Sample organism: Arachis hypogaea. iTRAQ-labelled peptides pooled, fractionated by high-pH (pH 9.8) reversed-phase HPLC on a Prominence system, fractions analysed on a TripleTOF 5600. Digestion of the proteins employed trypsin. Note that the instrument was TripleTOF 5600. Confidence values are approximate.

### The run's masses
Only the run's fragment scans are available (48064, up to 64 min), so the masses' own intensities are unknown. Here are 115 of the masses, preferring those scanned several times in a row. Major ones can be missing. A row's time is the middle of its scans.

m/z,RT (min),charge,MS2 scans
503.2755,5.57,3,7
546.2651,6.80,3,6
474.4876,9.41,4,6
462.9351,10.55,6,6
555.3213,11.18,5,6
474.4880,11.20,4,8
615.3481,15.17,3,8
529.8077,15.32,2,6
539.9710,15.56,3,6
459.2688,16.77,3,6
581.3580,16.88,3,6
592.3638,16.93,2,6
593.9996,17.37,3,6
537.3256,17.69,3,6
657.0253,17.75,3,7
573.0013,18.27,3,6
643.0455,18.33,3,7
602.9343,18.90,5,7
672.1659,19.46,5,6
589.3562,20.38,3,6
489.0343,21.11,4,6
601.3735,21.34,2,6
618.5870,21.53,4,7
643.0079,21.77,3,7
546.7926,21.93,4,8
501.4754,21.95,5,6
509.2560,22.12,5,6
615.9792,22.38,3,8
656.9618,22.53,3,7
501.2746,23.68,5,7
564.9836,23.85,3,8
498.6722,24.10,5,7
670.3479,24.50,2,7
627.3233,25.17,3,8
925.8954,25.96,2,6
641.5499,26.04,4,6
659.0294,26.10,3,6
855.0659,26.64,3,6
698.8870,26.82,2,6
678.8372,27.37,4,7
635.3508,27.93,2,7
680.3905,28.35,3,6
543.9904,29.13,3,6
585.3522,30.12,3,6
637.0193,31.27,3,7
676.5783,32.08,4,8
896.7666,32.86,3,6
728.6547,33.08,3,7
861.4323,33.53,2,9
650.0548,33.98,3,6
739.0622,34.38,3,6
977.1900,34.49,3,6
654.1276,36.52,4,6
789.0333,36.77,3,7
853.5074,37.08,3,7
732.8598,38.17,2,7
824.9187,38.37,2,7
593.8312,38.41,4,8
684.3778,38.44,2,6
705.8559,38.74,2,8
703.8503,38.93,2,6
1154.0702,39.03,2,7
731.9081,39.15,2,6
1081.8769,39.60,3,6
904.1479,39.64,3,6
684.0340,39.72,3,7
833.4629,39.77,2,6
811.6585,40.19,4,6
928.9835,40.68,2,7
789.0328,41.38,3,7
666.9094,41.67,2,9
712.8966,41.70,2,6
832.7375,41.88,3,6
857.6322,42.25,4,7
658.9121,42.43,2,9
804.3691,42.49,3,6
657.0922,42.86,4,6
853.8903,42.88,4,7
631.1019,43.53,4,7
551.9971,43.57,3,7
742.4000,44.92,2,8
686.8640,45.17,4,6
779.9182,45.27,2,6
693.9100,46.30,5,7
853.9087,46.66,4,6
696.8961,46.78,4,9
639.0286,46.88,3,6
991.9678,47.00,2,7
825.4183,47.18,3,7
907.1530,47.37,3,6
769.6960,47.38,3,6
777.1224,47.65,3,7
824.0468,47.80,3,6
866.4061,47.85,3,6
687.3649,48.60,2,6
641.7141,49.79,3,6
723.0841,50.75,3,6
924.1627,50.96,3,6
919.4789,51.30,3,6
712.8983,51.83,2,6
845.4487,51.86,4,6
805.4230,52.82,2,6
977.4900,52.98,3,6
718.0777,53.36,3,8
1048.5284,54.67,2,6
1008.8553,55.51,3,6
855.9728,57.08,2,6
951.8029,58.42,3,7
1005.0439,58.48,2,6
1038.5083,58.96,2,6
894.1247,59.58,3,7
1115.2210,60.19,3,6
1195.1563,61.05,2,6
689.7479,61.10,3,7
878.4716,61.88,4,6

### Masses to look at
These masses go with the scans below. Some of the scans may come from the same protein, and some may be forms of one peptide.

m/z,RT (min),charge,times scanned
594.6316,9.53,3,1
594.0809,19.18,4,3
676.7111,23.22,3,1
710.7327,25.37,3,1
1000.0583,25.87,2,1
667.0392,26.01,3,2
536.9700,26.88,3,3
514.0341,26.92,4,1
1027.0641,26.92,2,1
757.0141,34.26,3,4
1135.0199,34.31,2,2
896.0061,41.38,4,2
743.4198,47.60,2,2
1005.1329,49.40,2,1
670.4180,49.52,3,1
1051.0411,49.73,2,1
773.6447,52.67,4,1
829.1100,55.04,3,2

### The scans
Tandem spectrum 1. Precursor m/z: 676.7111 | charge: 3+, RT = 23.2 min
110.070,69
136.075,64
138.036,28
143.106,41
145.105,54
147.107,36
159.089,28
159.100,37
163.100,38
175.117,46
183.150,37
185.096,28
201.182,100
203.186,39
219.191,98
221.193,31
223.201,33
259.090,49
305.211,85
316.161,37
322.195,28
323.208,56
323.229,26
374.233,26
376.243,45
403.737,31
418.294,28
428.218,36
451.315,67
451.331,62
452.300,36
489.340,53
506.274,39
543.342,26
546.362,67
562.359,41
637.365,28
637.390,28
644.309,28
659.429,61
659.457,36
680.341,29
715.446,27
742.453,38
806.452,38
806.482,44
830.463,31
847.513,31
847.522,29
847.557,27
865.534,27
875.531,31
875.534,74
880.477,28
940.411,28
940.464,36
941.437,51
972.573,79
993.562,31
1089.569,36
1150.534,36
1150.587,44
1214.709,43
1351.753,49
Labelled peaks: y1 at 451.315; b2 at 489.340; b3 at 546.362; y2-H2O at 562.359; y3 at 637.390; b4 at 659.457; b5 at 806.482; y5 at 880.477; y6 at 993.562
Top candidate: [+304.2054]-AIGLM[+15.9949]PMIDQGEK[+304.2054] picked at isotope +1
Conf.: 0.98

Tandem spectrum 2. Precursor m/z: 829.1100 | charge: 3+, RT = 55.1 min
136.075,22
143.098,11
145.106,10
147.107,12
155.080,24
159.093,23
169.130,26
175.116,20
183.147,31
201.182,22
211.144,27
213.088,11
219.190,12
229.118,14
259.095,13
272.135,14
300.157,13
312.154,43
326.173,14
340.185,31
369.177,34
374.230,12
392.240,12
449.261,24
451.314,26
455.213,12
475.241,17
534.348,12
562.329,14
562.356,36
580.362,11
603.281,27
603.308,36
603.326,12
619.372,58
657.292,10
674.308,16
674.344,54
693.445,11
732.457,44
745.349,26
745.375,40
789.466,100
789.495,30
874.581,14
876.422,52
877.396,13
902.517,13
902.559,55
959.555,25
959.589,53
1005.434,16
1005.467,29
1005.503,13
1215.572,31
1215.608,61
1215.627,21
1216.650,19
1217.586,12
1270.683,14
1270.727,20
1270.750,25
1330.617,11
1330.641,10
Labelled peaks: internal GP at 155.080; immonium W at 159.093; y1 at 175.116; internal PL-CO at 183.147; internal PL at 211.144; internal DP at 213.088; y2-NH3 at 272.135; internal PVD at 312.154; internal DPL at 326.173; internal PLE at 340.185; internal GPVD at 369.177; b1 at 392.240; b2 at 449.261; internal DPLE at 455.213; y3 at 475.241; a3 at 534.348; b3 at 562.356; y5 at 603.308; b4 at 619.372; y12-NH3^2 at 657.292; y6 at 674.344; b5 at 732.457; y7 at 745.375; b6 at 789.466; y8 at 876.422; b7 at 902.559; b8 at 959.589; y9 at 1005.467; y11 at 1215.608; b11 at 1270.727; y12 at 1330.617
Top candidate: [+304.2054]-SGLGLGLGPVDPLEMAAGAWNR
Conf.: 0.99

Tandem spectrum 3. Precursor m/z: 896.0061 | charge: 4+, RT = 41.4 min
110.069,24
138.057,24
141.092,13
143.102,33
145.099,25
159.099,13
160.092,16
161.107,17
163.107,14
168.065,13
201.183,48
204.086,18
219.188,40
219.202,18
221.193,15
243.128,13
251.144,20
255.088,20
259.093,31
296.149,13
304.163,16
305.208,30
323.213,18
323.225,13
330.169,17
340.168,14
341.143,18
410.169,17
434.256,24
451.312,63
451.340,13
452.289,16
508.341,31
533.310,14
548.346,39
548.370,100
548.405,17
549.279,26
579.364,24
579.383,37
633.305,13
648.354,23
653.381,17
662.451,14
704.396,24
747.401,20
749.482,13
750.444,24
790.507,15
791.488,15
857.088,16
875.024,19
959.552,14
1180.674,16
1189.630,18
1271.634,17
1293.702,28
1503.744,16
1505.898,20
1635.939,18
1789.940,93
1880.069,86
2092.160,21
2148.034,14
Labelled peaks: internal PDQ at 341.143; b1 at 434.256; y1 at 451.312; y2 at 548.370; b2 at 549.279; b3 at 648.354; y4 at 790.507; b10^2 at 875.024; b16^2 at 1189.630; b9 at 1635.939; b11 at 1880.069; b13 at 2092.160
Top candidate: [+304.2054]-EDVVVLK[+304.2054]DELMPDQSALATQELPK[+304.2054]
Conf.: 0.90

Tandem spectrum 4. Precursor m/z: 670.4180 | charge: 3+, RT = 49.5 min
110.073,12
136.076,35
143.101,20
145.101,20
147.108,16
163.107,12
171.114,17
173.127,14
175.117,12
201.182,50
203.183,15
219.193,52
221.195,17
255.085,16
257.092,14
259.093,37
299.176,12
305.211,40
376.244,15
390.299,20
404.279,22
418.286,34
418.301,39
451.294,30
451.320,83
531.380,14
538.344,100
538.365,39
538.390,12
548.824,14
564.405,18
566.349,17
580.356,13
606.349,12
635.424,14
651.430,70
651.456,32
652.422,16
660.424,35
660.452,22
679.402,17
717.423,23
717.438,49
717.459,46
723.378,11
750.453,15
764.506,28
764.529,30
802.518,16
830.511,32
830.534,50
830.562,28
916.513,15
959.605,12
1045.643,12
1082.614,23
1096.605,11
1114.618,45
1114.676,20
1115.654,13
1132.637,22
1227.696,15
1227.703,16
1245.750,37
Labelled peaks: whole tag at 305.211; a1 at 390.299; b1 at 418.301; y1 at 451.320; b2 at 531.380; y2 at 538.344; y3 at 651.430; b3 at 660.424; b4 at 717.438; y4 at 764.529; b5 at 830.534; b8 at 1132.637; b9-H2O at 1227.703; b9 at 1245.750
Top candidate: [+304.2054]-LLEGLQSSLIISK[+304.2054]
Conf.: 0.99

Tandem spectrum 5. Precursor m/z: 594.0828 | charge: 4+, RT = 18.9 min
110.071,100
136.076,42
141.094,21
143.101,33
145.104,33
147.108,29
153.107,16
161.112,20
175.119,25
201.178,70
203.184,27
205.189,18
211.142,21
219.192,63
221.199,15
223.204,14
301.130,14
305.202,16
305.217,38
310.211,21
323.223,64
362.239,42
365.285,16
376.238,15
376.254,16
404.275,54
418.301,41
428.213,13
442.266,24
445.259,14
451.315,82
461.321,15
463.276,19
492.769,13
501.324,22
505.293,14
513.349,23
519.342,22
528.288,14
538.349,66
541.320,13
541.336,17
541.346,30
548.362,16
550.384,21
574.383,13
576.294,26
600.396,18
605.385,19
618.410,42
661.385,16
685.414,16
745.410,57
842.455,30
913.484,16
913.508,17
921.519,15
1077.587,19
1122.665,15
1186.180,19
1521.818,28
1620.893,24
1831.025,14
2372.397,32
Labelled peaks: b1 at 376.254; b2-H2O at 445.259; y1 at 451.315; b2 at 463.276; y2 at 548.362; y3 at 605.385; b6 at 745.410; b7 at 842.455; b8 at 913.508; y9 at 1077.587
Top candidate: [+304.2054]-ASPAGGPAAAAVADAAASGGPK[+304.2054]
Conf.: 0.90

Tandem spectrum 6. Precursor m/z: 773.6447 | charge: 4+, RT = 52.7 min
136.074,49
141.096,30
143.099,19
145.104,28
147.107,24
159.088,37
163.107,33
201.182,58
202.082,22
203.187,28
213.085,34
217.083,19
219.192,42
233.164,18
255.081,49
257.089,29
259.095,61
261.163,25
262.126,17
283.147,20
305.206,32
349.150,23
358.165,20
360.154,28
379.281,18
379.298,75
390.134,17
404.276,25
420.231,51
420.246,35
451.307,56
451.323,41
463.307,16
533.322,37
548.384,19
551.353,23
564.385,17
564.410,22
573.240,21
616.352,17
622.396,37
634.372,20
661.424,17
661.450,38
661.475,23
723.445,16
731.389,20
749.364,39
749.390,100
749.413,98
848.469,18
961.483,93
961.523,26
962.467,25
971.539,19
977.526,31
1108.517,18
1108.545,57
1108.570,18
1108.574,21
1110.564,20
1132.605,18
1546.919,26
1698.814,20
Labelled peaks: b1 at 404.276; y1 at 451.323; b2 at 551.353; y2 at 564.410; b3 at 622.396; y3-H2O at 661.424; b5 at 848.469; b6 at 977.526
Top candidate: [+304.2054]-VFAPEEWEASELDGTSFAAADLK[+304.2054]
Conf.: 0.90

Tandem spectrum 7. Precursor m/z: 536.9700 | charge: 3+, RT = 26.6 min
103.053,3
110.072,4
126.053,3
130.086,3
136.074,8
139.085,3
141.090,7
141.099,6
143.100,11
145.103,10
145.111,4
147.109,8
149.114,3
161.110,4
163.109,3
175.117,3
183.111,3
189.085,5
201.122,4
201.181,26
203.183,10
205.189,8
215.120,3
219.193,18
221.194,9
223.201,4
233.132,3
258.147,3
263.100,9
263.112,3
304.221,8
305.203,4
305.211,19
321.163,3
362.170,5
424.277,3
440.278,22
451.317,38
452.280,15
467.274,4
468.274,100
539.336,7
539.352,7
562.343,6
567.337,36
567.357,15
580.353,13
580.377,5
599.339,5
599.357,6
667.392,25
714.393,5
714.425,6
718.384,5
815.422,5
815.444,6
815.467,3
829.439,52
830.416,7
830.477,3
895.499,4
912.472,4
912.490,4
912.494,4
Labelled peaks: immonium Y at 136.074; internal LS-H2O at 183.111; internal LS at 201.122; internal FD at 263.100; whole tag at 305.211; internal VFD at 362.170; a1 at 440.278; y1 at 451.317; b1 at 468.274; a2 at 539.352; y2-H2O at 562.343; b2 at 567.337; y2 at 580.353; y3 at 667.392; b4 at 829.439; y5 at 895.499
Top candidate: [+304.2054]-YVFDLSEK[+304.2054]
Conf.: 0.99

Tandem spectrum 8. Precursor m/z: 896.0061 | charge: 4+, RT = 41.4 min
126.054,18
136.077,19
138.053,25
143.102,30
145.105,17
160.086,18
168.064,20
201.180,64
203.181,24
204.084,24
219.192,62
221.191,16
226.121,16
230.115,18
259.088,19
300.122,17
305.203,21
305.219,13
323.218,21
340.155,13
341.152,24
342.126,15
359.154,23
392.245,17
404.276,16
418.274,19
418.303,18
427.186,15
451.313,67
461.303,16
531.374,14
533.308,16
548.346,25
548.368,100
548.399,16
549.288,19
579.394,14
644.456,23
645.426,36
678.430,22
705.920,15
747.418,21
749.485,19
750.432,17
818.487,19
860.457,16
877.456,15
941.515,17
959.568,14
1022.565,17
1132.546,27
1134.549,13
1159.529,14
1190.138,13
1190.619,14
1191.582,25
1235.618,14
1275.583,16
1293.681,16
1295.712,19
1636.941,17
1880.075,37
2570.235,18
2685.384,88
The same precursor as scan 3 and at about the same time. The peaks in common include that scan's b2, b11, y1 and y2.
Labelled peaks: y1 at 451.313; y2 at 548.368; b2 at 549.288; b4 at 747.418; b9^2 at 818.487; b6 at 959.568; b11 at 1880.075
Top candidate: [+304.2054]-EDVVVLK[+304.2054]DELMPDQSALATQELPK[+304.2054]
Conf.: 0.90

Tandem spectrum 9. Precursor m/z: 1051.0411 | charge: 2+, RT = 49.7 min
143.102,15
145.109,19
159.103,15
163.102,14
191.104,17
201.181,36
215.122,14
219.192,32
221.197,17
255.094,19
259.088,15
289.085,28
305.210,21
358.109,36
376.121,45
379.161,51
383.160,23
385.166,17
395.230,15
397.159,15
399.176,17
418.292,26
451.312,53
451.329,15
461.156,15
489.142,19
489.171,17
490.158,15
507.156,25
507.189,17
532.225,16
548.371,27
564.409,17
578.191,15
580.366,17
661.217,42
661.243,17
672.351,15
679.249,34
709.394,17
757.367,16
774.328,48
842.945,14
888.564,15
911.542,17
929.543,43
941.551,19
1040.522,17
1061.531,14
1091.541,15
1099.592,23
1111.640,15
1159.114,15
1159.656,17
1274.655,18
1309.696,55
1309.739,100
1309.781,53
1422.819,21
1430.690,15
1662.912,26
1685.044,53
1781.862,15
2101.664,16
Labelled peaks: b2 at 289.085; whole tag at 305.210; b3-H2O at 358.109; b3 at 376.121; y1 at 451.312; b4-H2O at 489.142; b4 at 507.156; b5 at 578.191; y2 at 580.366; b6-H2O at 661.243; b6 at 679.249; y3 at 709.394; b7-H2O at 774.328; y6 at 1099.592; y8 at 1309.739; y9 at 1422.819
Top candidate: [+42.0106]-MDSMATLPIVQYEEK[+304.2054]
Conf.: 0.90

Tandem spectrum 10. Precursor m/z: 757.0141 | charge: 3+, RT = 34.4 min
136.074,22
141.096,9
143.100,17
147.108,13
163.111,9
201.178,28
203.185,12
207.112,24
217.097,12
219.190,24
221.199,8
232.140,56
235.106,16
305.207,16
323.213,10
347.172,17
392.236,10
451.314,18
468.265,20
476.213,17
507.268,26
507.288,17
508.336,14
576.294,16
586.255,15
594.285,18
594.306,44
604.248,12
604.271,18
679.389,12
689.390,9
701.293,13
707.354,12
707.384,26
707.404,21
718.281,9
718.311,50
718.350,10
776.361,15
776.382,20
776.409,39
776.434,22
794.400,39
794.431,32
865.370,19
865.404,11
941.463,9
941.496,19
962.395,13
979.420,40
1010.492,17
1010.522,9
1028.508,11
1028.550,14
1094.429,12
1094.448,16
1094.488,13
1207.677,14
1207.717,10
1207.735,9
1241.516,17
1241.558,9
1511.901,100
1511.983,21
Labelled peaks: internal SF-CO at 207.112; internal SF-H2O at 217.097; y2 at 232.140; internal SF at 235.106; y3 at 347.172; y4 at 476.213; b2 at 507.268; b3-H2O at 576.294; y5-H2O at 586.255; b3 at 594.306; y5 at 604.271; a4 at 679.389; b4-H2O at 689.390; y6-NH3 at 701.293; b4 at 707.384; y6 at 718.311; b5-H2O at 776.409; b5 at 794.431; y7 at 865.370; b6 at 941.496; y8-NH3 at 962.395; y8 at 979.420; b7-H2O at 1010.522; b7 at 1028.508; y9 at 1094.448; y10 at 1241.516
Top candidate: [+304.2054]-SDSLSFSFDNFNQEDGR
Conf.: 0.99

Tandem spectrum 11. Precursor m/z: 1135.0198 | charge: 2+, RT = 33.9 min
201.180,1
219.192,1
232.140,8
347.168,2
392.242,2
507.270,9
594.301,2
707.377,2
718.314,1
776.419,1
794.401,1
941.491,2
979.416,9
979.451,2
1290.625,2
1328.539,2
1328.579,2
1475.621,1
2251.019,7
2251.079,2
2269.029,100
The same neutral mass as scan 10, at another charge. Shared peaks include scan 10's b2, b3, b4, b6, y2, y3, y6 and y8.
Labelled peaks: y2 at 232.140; y3 at 347.168; b1 at 392.242; b2 at 507.270; b3 at 594.301; b4 at 707.377; y6 at 718.314; b5-H2O at 776.419; b6 at 941.491; y8 at 979.416; b9 at 1290.625; y11 at 1328.539; y12 at 1475.621; precursor at 2269.029
Top candidate: [+304.2054]-SDSLSFSFDNFNQEDGR
Conf.: 0.99

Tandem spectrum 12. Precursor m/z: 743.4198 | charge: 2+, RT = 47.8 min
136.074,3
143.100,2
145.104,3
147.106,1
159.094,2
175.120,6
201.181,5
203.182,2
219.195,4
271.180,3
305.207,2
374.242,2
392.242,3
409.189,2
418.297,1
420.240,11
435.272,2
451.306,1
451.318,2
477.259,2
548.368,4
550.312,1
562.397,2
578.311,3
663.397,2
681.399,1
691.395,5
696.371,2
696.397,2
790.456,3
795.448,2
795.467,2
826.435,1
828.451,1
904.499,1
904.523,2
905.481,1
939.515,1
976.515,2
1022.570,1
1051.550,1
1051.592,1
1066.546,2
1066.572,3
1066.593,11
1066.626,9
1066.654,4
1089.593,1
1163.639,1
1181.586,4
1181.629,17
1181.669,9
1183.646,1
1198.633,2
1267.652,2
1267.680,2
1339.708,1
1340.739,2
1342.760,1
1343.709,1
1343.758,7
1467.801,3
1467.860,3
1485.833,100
Labelled peaks: y1 at 175.120; y2-NH3 at 271.180; a1 at 392.242; internal NFF at 409.189; b1 at 420.240; y3 at 435.272; b2 at 477.259; a3 at 550.312; b3 at 578.311; a4 at 663.397; b4 at 691.395; y5 at 696.371; b5 at 790.456; y6 at 795.448; b6 at 904.499; b7 at 1051.592; y9 at 1066.593; b8-NH3 at 1181.629; b8 at 1198.633; precursor at 1485.833
Top candidate: [+304.2054]-DGTLVNFFLR
Conf.: 0.99

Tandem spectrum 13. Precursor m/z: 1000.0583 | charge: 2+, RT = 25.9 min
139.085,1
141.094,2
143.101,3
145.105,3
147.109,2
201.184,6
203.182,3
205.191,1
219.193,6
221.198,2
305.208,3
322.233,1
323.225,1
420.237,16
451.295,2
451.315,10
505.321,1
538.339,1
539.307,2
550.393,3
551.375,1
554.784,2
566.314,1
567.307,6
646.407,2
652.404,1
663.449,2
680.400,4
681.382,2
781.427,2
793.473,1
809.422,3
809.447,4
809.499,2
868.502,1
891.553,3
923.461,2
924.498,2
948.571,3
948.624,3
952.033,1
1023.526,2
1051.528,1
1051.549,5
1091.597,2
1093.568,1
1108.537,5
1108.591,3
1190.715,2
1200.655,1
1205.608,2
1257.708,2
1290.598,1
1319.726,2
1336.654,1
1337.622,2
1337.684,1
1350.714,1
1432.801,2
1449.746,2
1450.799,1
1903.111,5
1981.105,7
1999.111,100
Labelled peaks: b1 at 420.237; y1 at 451.315; a2 at 539.307; y2 at 550.393; b2 at 567.307; a3 at 652.404; b3 at 680.400; y11-H2O^2 at 781.427; b4 at 809.447; y5 at 891.553; b5 at 923.461; y6 at 948.571; b6 at 1051.528; b7 at 1108.537; b8 at 1205.608; y9 at 1319.726; b9 at 1336.654; y10 at 1432.801; b10 at 1449.746; precursor at 1999.111
Top candidate: [+304.2054]-DFIENQGPMLVK[+304.2054]
Conf.: 0.99

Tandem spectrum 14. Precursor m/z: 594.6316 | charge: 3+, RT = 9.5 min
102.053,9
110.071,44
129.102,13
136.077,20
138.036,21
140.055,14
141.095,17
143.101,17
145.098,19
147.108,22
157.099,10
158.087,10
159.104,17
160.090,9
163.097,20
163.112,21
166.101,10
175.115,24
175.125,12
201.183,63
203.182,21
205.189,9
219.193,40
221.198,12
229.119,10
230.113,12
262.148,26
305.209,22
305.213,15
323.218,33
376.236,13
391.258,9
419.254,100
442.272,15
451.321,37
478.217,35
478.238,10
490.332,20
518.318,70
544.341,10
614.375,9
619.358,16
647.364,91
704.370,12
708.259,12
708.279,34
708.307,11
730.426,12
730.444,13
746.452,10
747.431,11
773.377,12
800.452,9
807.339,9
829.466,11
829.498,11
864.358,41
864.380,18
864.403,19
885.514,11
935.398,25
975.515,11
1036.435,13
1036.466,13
Labelled peaks: immonium E at 102.053; y1 at 175.115; internal TAG at 230.113; y2 at 262.148; whole tag at 305.209; a1 at 391.258; b1 at 419.254; y4 at 478.217; a2 at 490.332; b2 at 518.318; a3 at 619.358; b3 at 647.364; y6 at 708.279; y7 at 807.339; b5-H2O at 829.466; y8 at 864.380; y9 at 935.398; b7 at 975.515; y10 at 1036.466
Top candidate: [+304.2054]-NVEVTAGVDDSESR
Conf.: 0.99

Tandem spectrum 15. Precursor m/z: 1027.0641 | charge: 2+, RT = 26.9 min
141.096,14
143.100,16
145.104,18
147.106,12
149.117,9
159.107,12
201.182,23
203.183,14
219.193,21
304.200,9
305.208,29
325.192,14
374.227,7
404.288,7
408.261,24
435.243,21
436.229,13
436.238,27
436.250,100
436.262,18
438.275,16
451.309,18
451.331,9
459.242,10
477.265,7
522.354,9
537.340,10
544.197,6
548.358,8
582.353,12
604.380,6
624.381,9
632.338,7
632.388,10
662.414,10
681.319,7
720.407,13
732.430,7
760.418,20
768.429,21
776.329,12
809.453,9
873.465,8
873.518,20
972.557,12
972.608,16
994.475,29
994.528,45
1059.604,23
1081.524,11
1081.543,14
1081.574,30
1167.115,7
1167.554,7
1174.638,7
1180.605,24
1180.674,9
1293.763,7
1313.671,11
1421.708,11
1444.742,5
Labelled peaks: whole tag at 305.208; a1 at 408.261; b1 at 436.250; y1 at 451.309; y2 at 582.353; a3 at 604.380; a4 at 732.430; b4 at 760.418; y4 at 768.429; y12^2 at 809.453; b5 at 873.518; y6 at 994.528; b7 at 1059.604; y7 at 1081.543; y8 at 1180.605
Top candidate: [+304.2054]-MPVQLVSPEGEMK[+304.2054]
Conf.: 0.99

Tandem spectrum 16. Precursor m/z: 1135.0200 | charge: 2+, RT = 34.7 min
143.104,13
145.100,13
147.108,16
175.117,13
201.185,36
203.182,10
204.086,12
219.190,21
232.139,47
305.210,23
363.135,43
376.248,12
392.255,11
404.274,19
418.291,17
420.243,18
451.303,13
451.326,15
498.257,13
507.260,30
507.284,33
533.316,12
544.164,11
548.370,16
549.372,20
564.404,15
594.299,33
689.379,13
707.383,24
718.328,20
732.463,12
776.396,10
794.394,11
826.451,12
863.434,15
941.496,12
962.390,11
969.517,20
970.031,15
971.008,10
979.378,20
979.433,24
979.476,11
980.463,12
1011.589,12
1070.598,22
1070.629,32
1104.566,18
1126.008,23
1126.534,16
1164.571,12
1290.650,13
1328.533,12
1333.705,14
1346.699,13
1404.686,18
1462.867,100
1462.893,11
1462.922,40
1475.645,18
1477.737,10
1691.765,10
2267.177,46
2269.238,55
Same precursor as scan 11. Recurring here: scan 11's b3, b4, b6, y2, y8, y11 and y12.
Labelled peaks: y1 at 175.117; y2 at 232.139; whole tag at 305.210; b3 at 594.299; b4-H2O at 689.379; b4 at 707.383; b5-H2O at 776.396; b6 at 941.496; y8-NH3 at 962.390; y8 at 979.433; precursor-H2O^2 at 1126.008; y11 at 1328.533; b10 at 1404.686; y12 at 1475.645
Top candidate: [+304.2054]-SDSLSFSFDNFNQEDGR
Conf.: 0.99

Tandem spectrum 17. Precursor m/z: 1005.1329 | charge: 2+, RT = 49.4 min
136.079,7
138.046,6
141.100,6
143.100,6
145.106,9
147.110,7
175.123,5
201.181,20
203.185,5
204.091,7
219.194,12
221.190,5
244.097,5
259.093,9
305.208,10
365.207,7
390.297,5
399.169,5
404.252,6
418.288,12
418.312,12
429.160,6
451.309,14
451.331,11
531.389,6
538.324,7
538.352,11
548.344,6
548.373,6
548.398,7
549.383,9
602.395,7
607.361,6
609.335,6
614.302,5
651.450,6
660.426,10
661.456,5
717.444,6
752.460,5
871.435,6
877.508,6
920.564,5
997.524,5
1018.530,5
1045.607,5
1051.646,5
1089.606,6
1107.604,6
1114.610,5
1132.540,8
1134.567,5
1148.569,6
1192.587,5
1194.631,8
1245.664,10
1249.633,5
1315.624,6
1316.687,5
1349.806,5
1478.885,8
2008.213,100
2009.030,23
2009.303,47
The same neutral mass as scan 4, in a different charge state and at about the same time. Recurring here: that scan's b2, b3, b4 and y2.
Labelled peaks: a1 at 390.297; b2 at 531.389; y2 at 538.352; b3 at 660.426; b4 at 717.444; b7 at 1045.607; y7 at 1051.646; y10 at 1349.806; y11 at 1478.885
Top candidate: [+304.2054]-LLEGLQSSLIISK[+304.2054]
Conf.: 0.90

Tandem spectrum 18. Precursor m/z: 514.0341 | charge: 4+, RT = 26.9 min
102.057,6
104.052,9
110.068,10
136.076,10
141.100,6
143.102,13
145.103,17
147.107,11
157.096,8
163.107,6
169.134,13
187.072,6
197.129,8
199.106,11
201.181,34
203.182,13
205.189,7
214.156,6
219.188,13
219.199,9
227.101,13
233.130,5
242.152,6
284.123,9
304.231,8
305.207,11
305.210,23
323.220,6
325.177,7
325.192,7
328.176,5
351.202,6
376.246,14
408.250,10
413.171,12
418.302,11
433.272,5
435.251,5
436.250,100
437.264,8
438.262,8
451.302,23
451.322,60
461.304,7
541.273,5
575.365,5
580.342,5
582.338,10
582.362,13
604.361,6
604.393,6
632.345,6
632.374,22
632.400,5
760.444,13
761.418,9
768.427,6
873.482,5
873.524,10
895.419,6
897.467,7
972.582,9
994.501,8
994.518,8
Same neutral mass as scan 15, in a different charge state and at about the same time. Shared peaks include scan 15's b1, b5, y2, y4 and y6.
Labelled peaks: immonium E at 102.057; immonium M at 104.052; internal PEG at 284.123; a1 at 408.250; b1 at 436.250; y1 at 451.322; y7^2 at 541.273; y2 at 582.362; b3 at 632.374; b4 at 760.444; y4 at 768.427; b5 at 873.524; y5 at 897.467; b6 at 972.582; y6 at 994.518
Top candidate: [+304.2054]-MPVQLVSPEGEMK[+304.2054]
Conf.: 0.99

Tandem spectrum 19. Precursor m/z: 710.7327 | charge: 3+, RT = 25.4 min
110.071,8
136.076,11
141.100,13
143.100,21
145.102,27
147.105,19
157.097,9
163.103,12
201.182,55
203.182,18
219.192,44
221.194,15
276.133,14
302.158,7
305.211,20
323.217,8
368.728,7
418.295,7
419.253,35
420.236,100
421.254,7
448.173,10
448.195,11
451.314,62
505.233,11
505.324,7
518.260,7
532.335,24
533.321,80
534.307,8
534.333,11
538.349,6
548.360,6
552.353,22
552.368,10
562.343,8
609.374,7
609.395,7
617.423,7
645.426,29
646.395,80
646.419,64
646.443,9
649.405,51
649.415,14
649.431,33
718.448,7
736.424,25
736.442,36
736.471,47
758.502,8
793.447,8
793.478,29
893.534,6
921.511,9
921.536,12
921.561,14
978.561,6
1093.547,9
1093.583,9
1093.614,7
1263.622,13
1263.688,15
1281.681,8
Labelled peaks: whole tag at 305.211; y4^2 at 368.728; b1 at 420.236; y1 at 451.314; a2 at 505.324; b2 at 533.321; y2 at 552.368; b3 at 646.419; y3 at 649.415; y4-H2O at 718.448; y4 at 736.442; b4 at 793.478; a5 at 893.534; b5 at 921.536; b6 at 978.561; b7 at 1093.583; b9 at 1281.681
Top candidate: [+304.2054]-N[+0.9840]LIFQGDSTISPTK[+304.2054]
Conf.: 0.98

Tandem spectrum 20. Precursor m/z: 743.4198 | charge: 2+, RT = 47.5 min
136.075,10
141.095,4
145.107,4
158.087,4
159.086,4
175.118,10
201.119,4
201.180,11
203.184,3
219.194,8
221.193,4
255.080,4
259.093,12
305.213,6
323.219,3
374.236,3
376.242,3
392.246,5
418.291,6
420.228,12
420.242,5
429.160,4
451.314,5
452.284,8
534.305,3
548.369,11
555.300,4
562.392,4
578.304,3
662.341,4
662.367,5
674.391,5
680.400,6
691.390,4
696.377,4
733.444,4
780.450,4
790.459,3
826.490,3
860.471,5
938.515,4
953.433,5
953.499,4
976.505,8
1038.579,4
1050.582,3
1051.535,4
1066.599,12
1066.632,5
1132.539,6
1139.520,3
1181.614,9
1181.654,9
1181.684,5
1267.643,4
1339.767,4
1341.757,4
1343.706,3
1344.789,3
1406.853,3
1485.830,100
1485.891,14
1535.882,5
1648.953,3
The same precursor as scan 12 and at about the same time. The peaks in common include that scan's b1, b3, b4, b5, y1, y5 and y9.
Labelled peaks: y1 at 175.118; whole tag at 305.213; a1 at 392.246; b1 at 420.242; b3 at 578.304; b4 at 691.390; y5 at 696.377; b5 at 790.459; y9 at 1066.599; b8-NH3 at 1181.614; precursor at 1485.830
Top candidate: [+304.2054]-DGTLVNFFLR
Conf.: 0.90

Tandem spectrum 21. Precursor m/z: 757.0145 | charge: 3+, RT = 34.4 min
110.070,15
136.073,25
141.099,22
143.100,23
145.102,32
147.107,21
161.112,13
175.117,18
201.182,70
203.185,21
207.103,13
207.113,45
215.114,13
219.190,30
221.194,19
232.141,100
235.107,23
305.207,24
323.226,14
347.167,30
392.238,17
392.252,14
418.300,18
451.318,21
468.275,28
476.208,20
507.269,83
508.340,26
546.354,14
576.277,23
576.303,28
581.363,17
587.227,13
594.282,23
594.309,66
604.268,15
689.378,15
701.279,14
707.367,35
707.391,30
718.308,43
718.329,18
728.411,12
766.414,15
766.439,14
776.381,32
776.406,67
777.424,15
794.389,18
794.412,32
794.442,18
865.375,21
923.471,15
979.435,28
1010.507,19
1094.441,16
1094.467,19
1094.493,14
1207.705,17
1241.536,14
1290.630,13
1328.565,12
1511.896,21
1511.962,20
The same precursor as scan 10 and at about the same time. The peaks in common include that scan's y3, y4, y5, y6, y7, y8, y9 and y10.
Labelled peaks: y1 at 175.117; internal SF-CO at 207.113; y2-NH3 at 215.114; y2 at 232.141; internal SF at 235.107; y3 at 347.167; b1 at 392.238; y4 at 476.208; b2 at 507.269; b3-H2O at 576.303; b3 at 594.309; y5 at 604.268; b4-H2O at 689.378; y6-NH3 at 701.279; b4 at 707.391; y6 at 718.308; b5-H2O at 776.406; b5 at 794.412; y7 at 865.375; b6-H2O at 923.471; y8 at 979.435; b7-H2O at 1010.507; y9 at 1094.441; y10 at 1241.536; b9 at 1290.630; y11 at 1328.565
Top candidate: [+304.2054]-SDSLSFSFDNFNQEDGR
Conf.: 0.99

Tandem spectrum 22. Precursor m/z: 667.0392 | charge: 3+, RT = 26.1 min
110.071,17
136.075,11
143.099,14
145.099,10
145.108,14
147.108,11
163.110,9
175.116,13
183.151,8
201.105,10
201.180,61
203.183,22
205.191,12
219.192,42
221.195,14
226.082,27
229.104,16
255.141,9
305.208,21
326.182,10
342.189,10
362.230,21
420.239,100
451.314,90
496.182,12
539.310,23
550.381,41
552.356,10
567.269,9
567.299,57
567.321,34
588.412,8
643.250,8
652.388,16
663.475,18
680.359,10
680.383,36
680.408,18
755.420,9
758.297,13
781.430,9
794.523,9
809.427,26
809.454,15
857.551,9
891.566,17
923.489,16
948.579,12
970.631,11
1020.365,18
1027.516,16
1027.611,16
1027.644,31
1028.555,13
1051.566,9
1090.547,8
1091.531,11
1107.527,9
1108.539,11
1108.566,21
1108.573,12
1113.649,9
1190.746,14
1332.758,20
Same neutral mass as scan 13, in a different charge state and at about the same time. Shared peaks include scan 13's b1, b2, y1, y2, y5 and y6.
Labelled peaks: b1 at 420.239; y1 at 451.314; a2 at 539.310; y2 at 550.381; b2 at 567.299; a3 at 652.388; y3 at 663.475; b3 at 680.383; y11-H2O^2 at 781.430; y4 at 794.523; b4 at 809.427; y5 at 891.566; b5 at 923.489; y6 at 948.579; b7-H2O at 1090.547; b7-NH3 at 1091.531; b7 at 1108.566
Top candidate: [+304.2054]-DFIENQGPMLVK[+304.2054]
Conf.: 0.99

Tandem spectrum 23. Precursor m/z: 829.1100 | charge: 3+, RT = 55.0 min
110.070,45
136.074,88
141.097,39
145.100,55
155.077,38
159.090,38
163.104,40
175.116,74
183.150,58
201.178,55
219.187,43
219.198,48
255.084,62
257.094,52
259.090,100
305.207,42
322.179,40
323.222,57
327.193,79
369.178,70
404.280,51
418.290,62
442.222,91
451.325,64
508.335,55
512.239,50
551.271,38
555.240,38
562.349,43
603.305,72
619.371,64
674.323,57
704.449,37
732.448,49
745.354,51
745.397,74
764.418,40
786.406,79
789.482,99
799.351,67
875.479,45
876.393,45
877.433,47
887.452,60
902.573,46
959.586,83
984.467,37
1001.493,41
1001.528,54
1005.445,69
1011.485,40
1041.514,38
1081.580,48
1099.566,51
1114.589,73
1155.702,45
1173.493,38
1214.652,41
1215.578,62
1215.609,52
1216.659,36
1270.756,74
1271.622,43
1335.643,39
The same precursor as scan 2 and at about the same time. The peaks in common include that scan's b5, b6, b7, b8, y1, y5, y9 and y11.
Labelled peaks: immonium W at 159.090; y1 at 175.116; internal GPVD at 369.178; y10-NH3^2 at 551.271; b3 at 562.349; y5 at 603.305; b4 at 619.371; b5 at 732.448; b6 at 789.482; y17^2 at 877.433; b7 at 902.573; b8 at 959.586; y9 at 1005.445; b10 at 1155.702; y11 at 1215.609; b11 at 1270.756
Top candidate: [+304.2054]-SGLGLGLGPVDPLEMAAGAWNR
Conf.: 0.99

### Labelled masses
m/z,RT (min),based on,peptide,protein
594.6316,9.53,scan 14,[+304.2054]-NVEVTAGVDDSESR,RNA helicase (A0A444ZS48)
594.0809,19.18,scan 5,[+304.2054]-ASPAGGPAAAAVADAAASGGPK[+304.2054],H15 domain-containing protein (A0A444Z0V8)
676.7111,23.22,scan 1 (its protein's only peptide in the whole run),[+304.2054]-AIGLM[+15.9949]PMIDQGEK[+304.2054] picked at isotope +1,inorganic diphosphatase (A0A444WRM0) (rests on one peptide)
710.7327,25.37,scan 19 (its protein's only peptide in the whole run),[+304.2054]-N[+0.9840]LIFQGDSTISPTK[+304.2054],Legume lectin domain-containing protein (A0A444XSK8) (rests on one peptide)
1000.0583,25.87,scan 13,[+304.2054]-DFIENQGPMLVK[+304.2054],Isochorismatase-like domain-containing protein (A0A444XCK0)
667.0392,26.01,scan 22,[+304.2054]-DFIENQGPMLVK[+304.2054],Isochorismatase-like domain-containing protein (A0A444XCK0)
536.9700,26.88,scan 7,[+304.2054]-YVFDLSEK[+304.2054],Probable 6-phosphogluconolactonase (A0A445BSF3)
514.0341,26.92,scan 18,[+304.2054]-MPVQLVSPEGEMK[+304.2054],Probable 6-phosphogluconolactonase (A0A445BSF3)
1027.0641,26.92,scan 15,[+304.2054]-MPVQLVSPEGEMK[+304.2054],Probable 6-phosphogluconolactonase (A0A445BSF3)
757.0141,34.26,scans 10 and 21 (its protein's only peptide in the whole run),[+304.2054]-SDSLSFSFDNFNQEDGR,Legume lectin domain-containing protein (A0A444XSK8) (rests on one peptide)
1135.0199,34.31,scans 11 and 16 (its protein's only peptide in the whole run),[+304.2054]-SDSLSFSFDNFNQEDGR,Legume lectin domain-containing protein (A0A444XSK8) (rests on one peptide)
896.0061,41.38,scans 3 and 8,[+304.2054]-EDVVVLK[+304.2054]DELMPDQSALATQELPK[+304.2054],Agenet domain-containing protein (A0A444Z8R7)
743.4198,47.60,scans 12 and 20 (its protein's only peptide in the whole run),[+304.2054]-DGTLVNFFLR,UDP-N-acetylglucosamine--dolichyl-phosphate N-acetylglucosaminephosphotransferase (A0A445E0S2) (rests on one peptide)
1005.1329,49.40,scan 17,[+304.2054]-LLEGLQSSLIISK[+304.2054],Agenet domain-containing protein (A0A444Z8R7)
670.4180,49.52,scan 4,[+304.2054]-LLEGLQSSLIISK[+304.2054],Agenet domain-containing protein (A0A444Z8R7)
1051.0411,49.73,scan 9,[+42.0106]-MDSMATLPIVQYEEK[+304.2054],RNA helicase (A0A444ZS48)
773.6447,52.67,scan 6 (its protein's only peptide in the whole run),[+304.2054]-VFAPEEWEASELDGTSFAAADLK[+304.2054],phenylalanine--tRNA ligase (A0A444ZLT3) (rests on one peptide)
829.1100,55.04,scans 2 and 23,[+304.2054]-SGLGLGLGPVDPLEMAAGAWNR,Isochorismatase-like domain-containing protein (A0A444XCK0)

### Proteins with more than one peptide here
- Scans 2, 13, 22 and 23: 2 peptides of Isochorismatase-like domain-containing protein (Ahy_B09g094918, A0A444XCK0). These scans cover residues 64-85 and 96-107 of its 512 residues.
- Scans 3, 4, 8 and 17: 2 peptides of Agenet domain-containing protein (Ahy_B05g078990, A0A444Z8R7). These scans cover residues 366-389 and 2070-2082 of its 2097 residues.
- Scans 7, 15 and 18: 2 peptides of Probable 6-phosphogluconolactonase (Ahy_A08g037935, A0A445BSF3). These scans cover residues 92-99 and 296-308 of its 323 residues.
- Scans 9 and 14: 2 peptides of RNA helicase (Ahy_B03g061830, A0A444ZS48). These scans cover residues 1-15 and 708-721 of its 736 residues.
- Scans 10, 11, 16, 19 and 21: 2 peptides of Legume lectin domain-containing protein (Ahy_B09g098981, A0A444XSK8). These scans cover residues 32-62 of its 275 residues.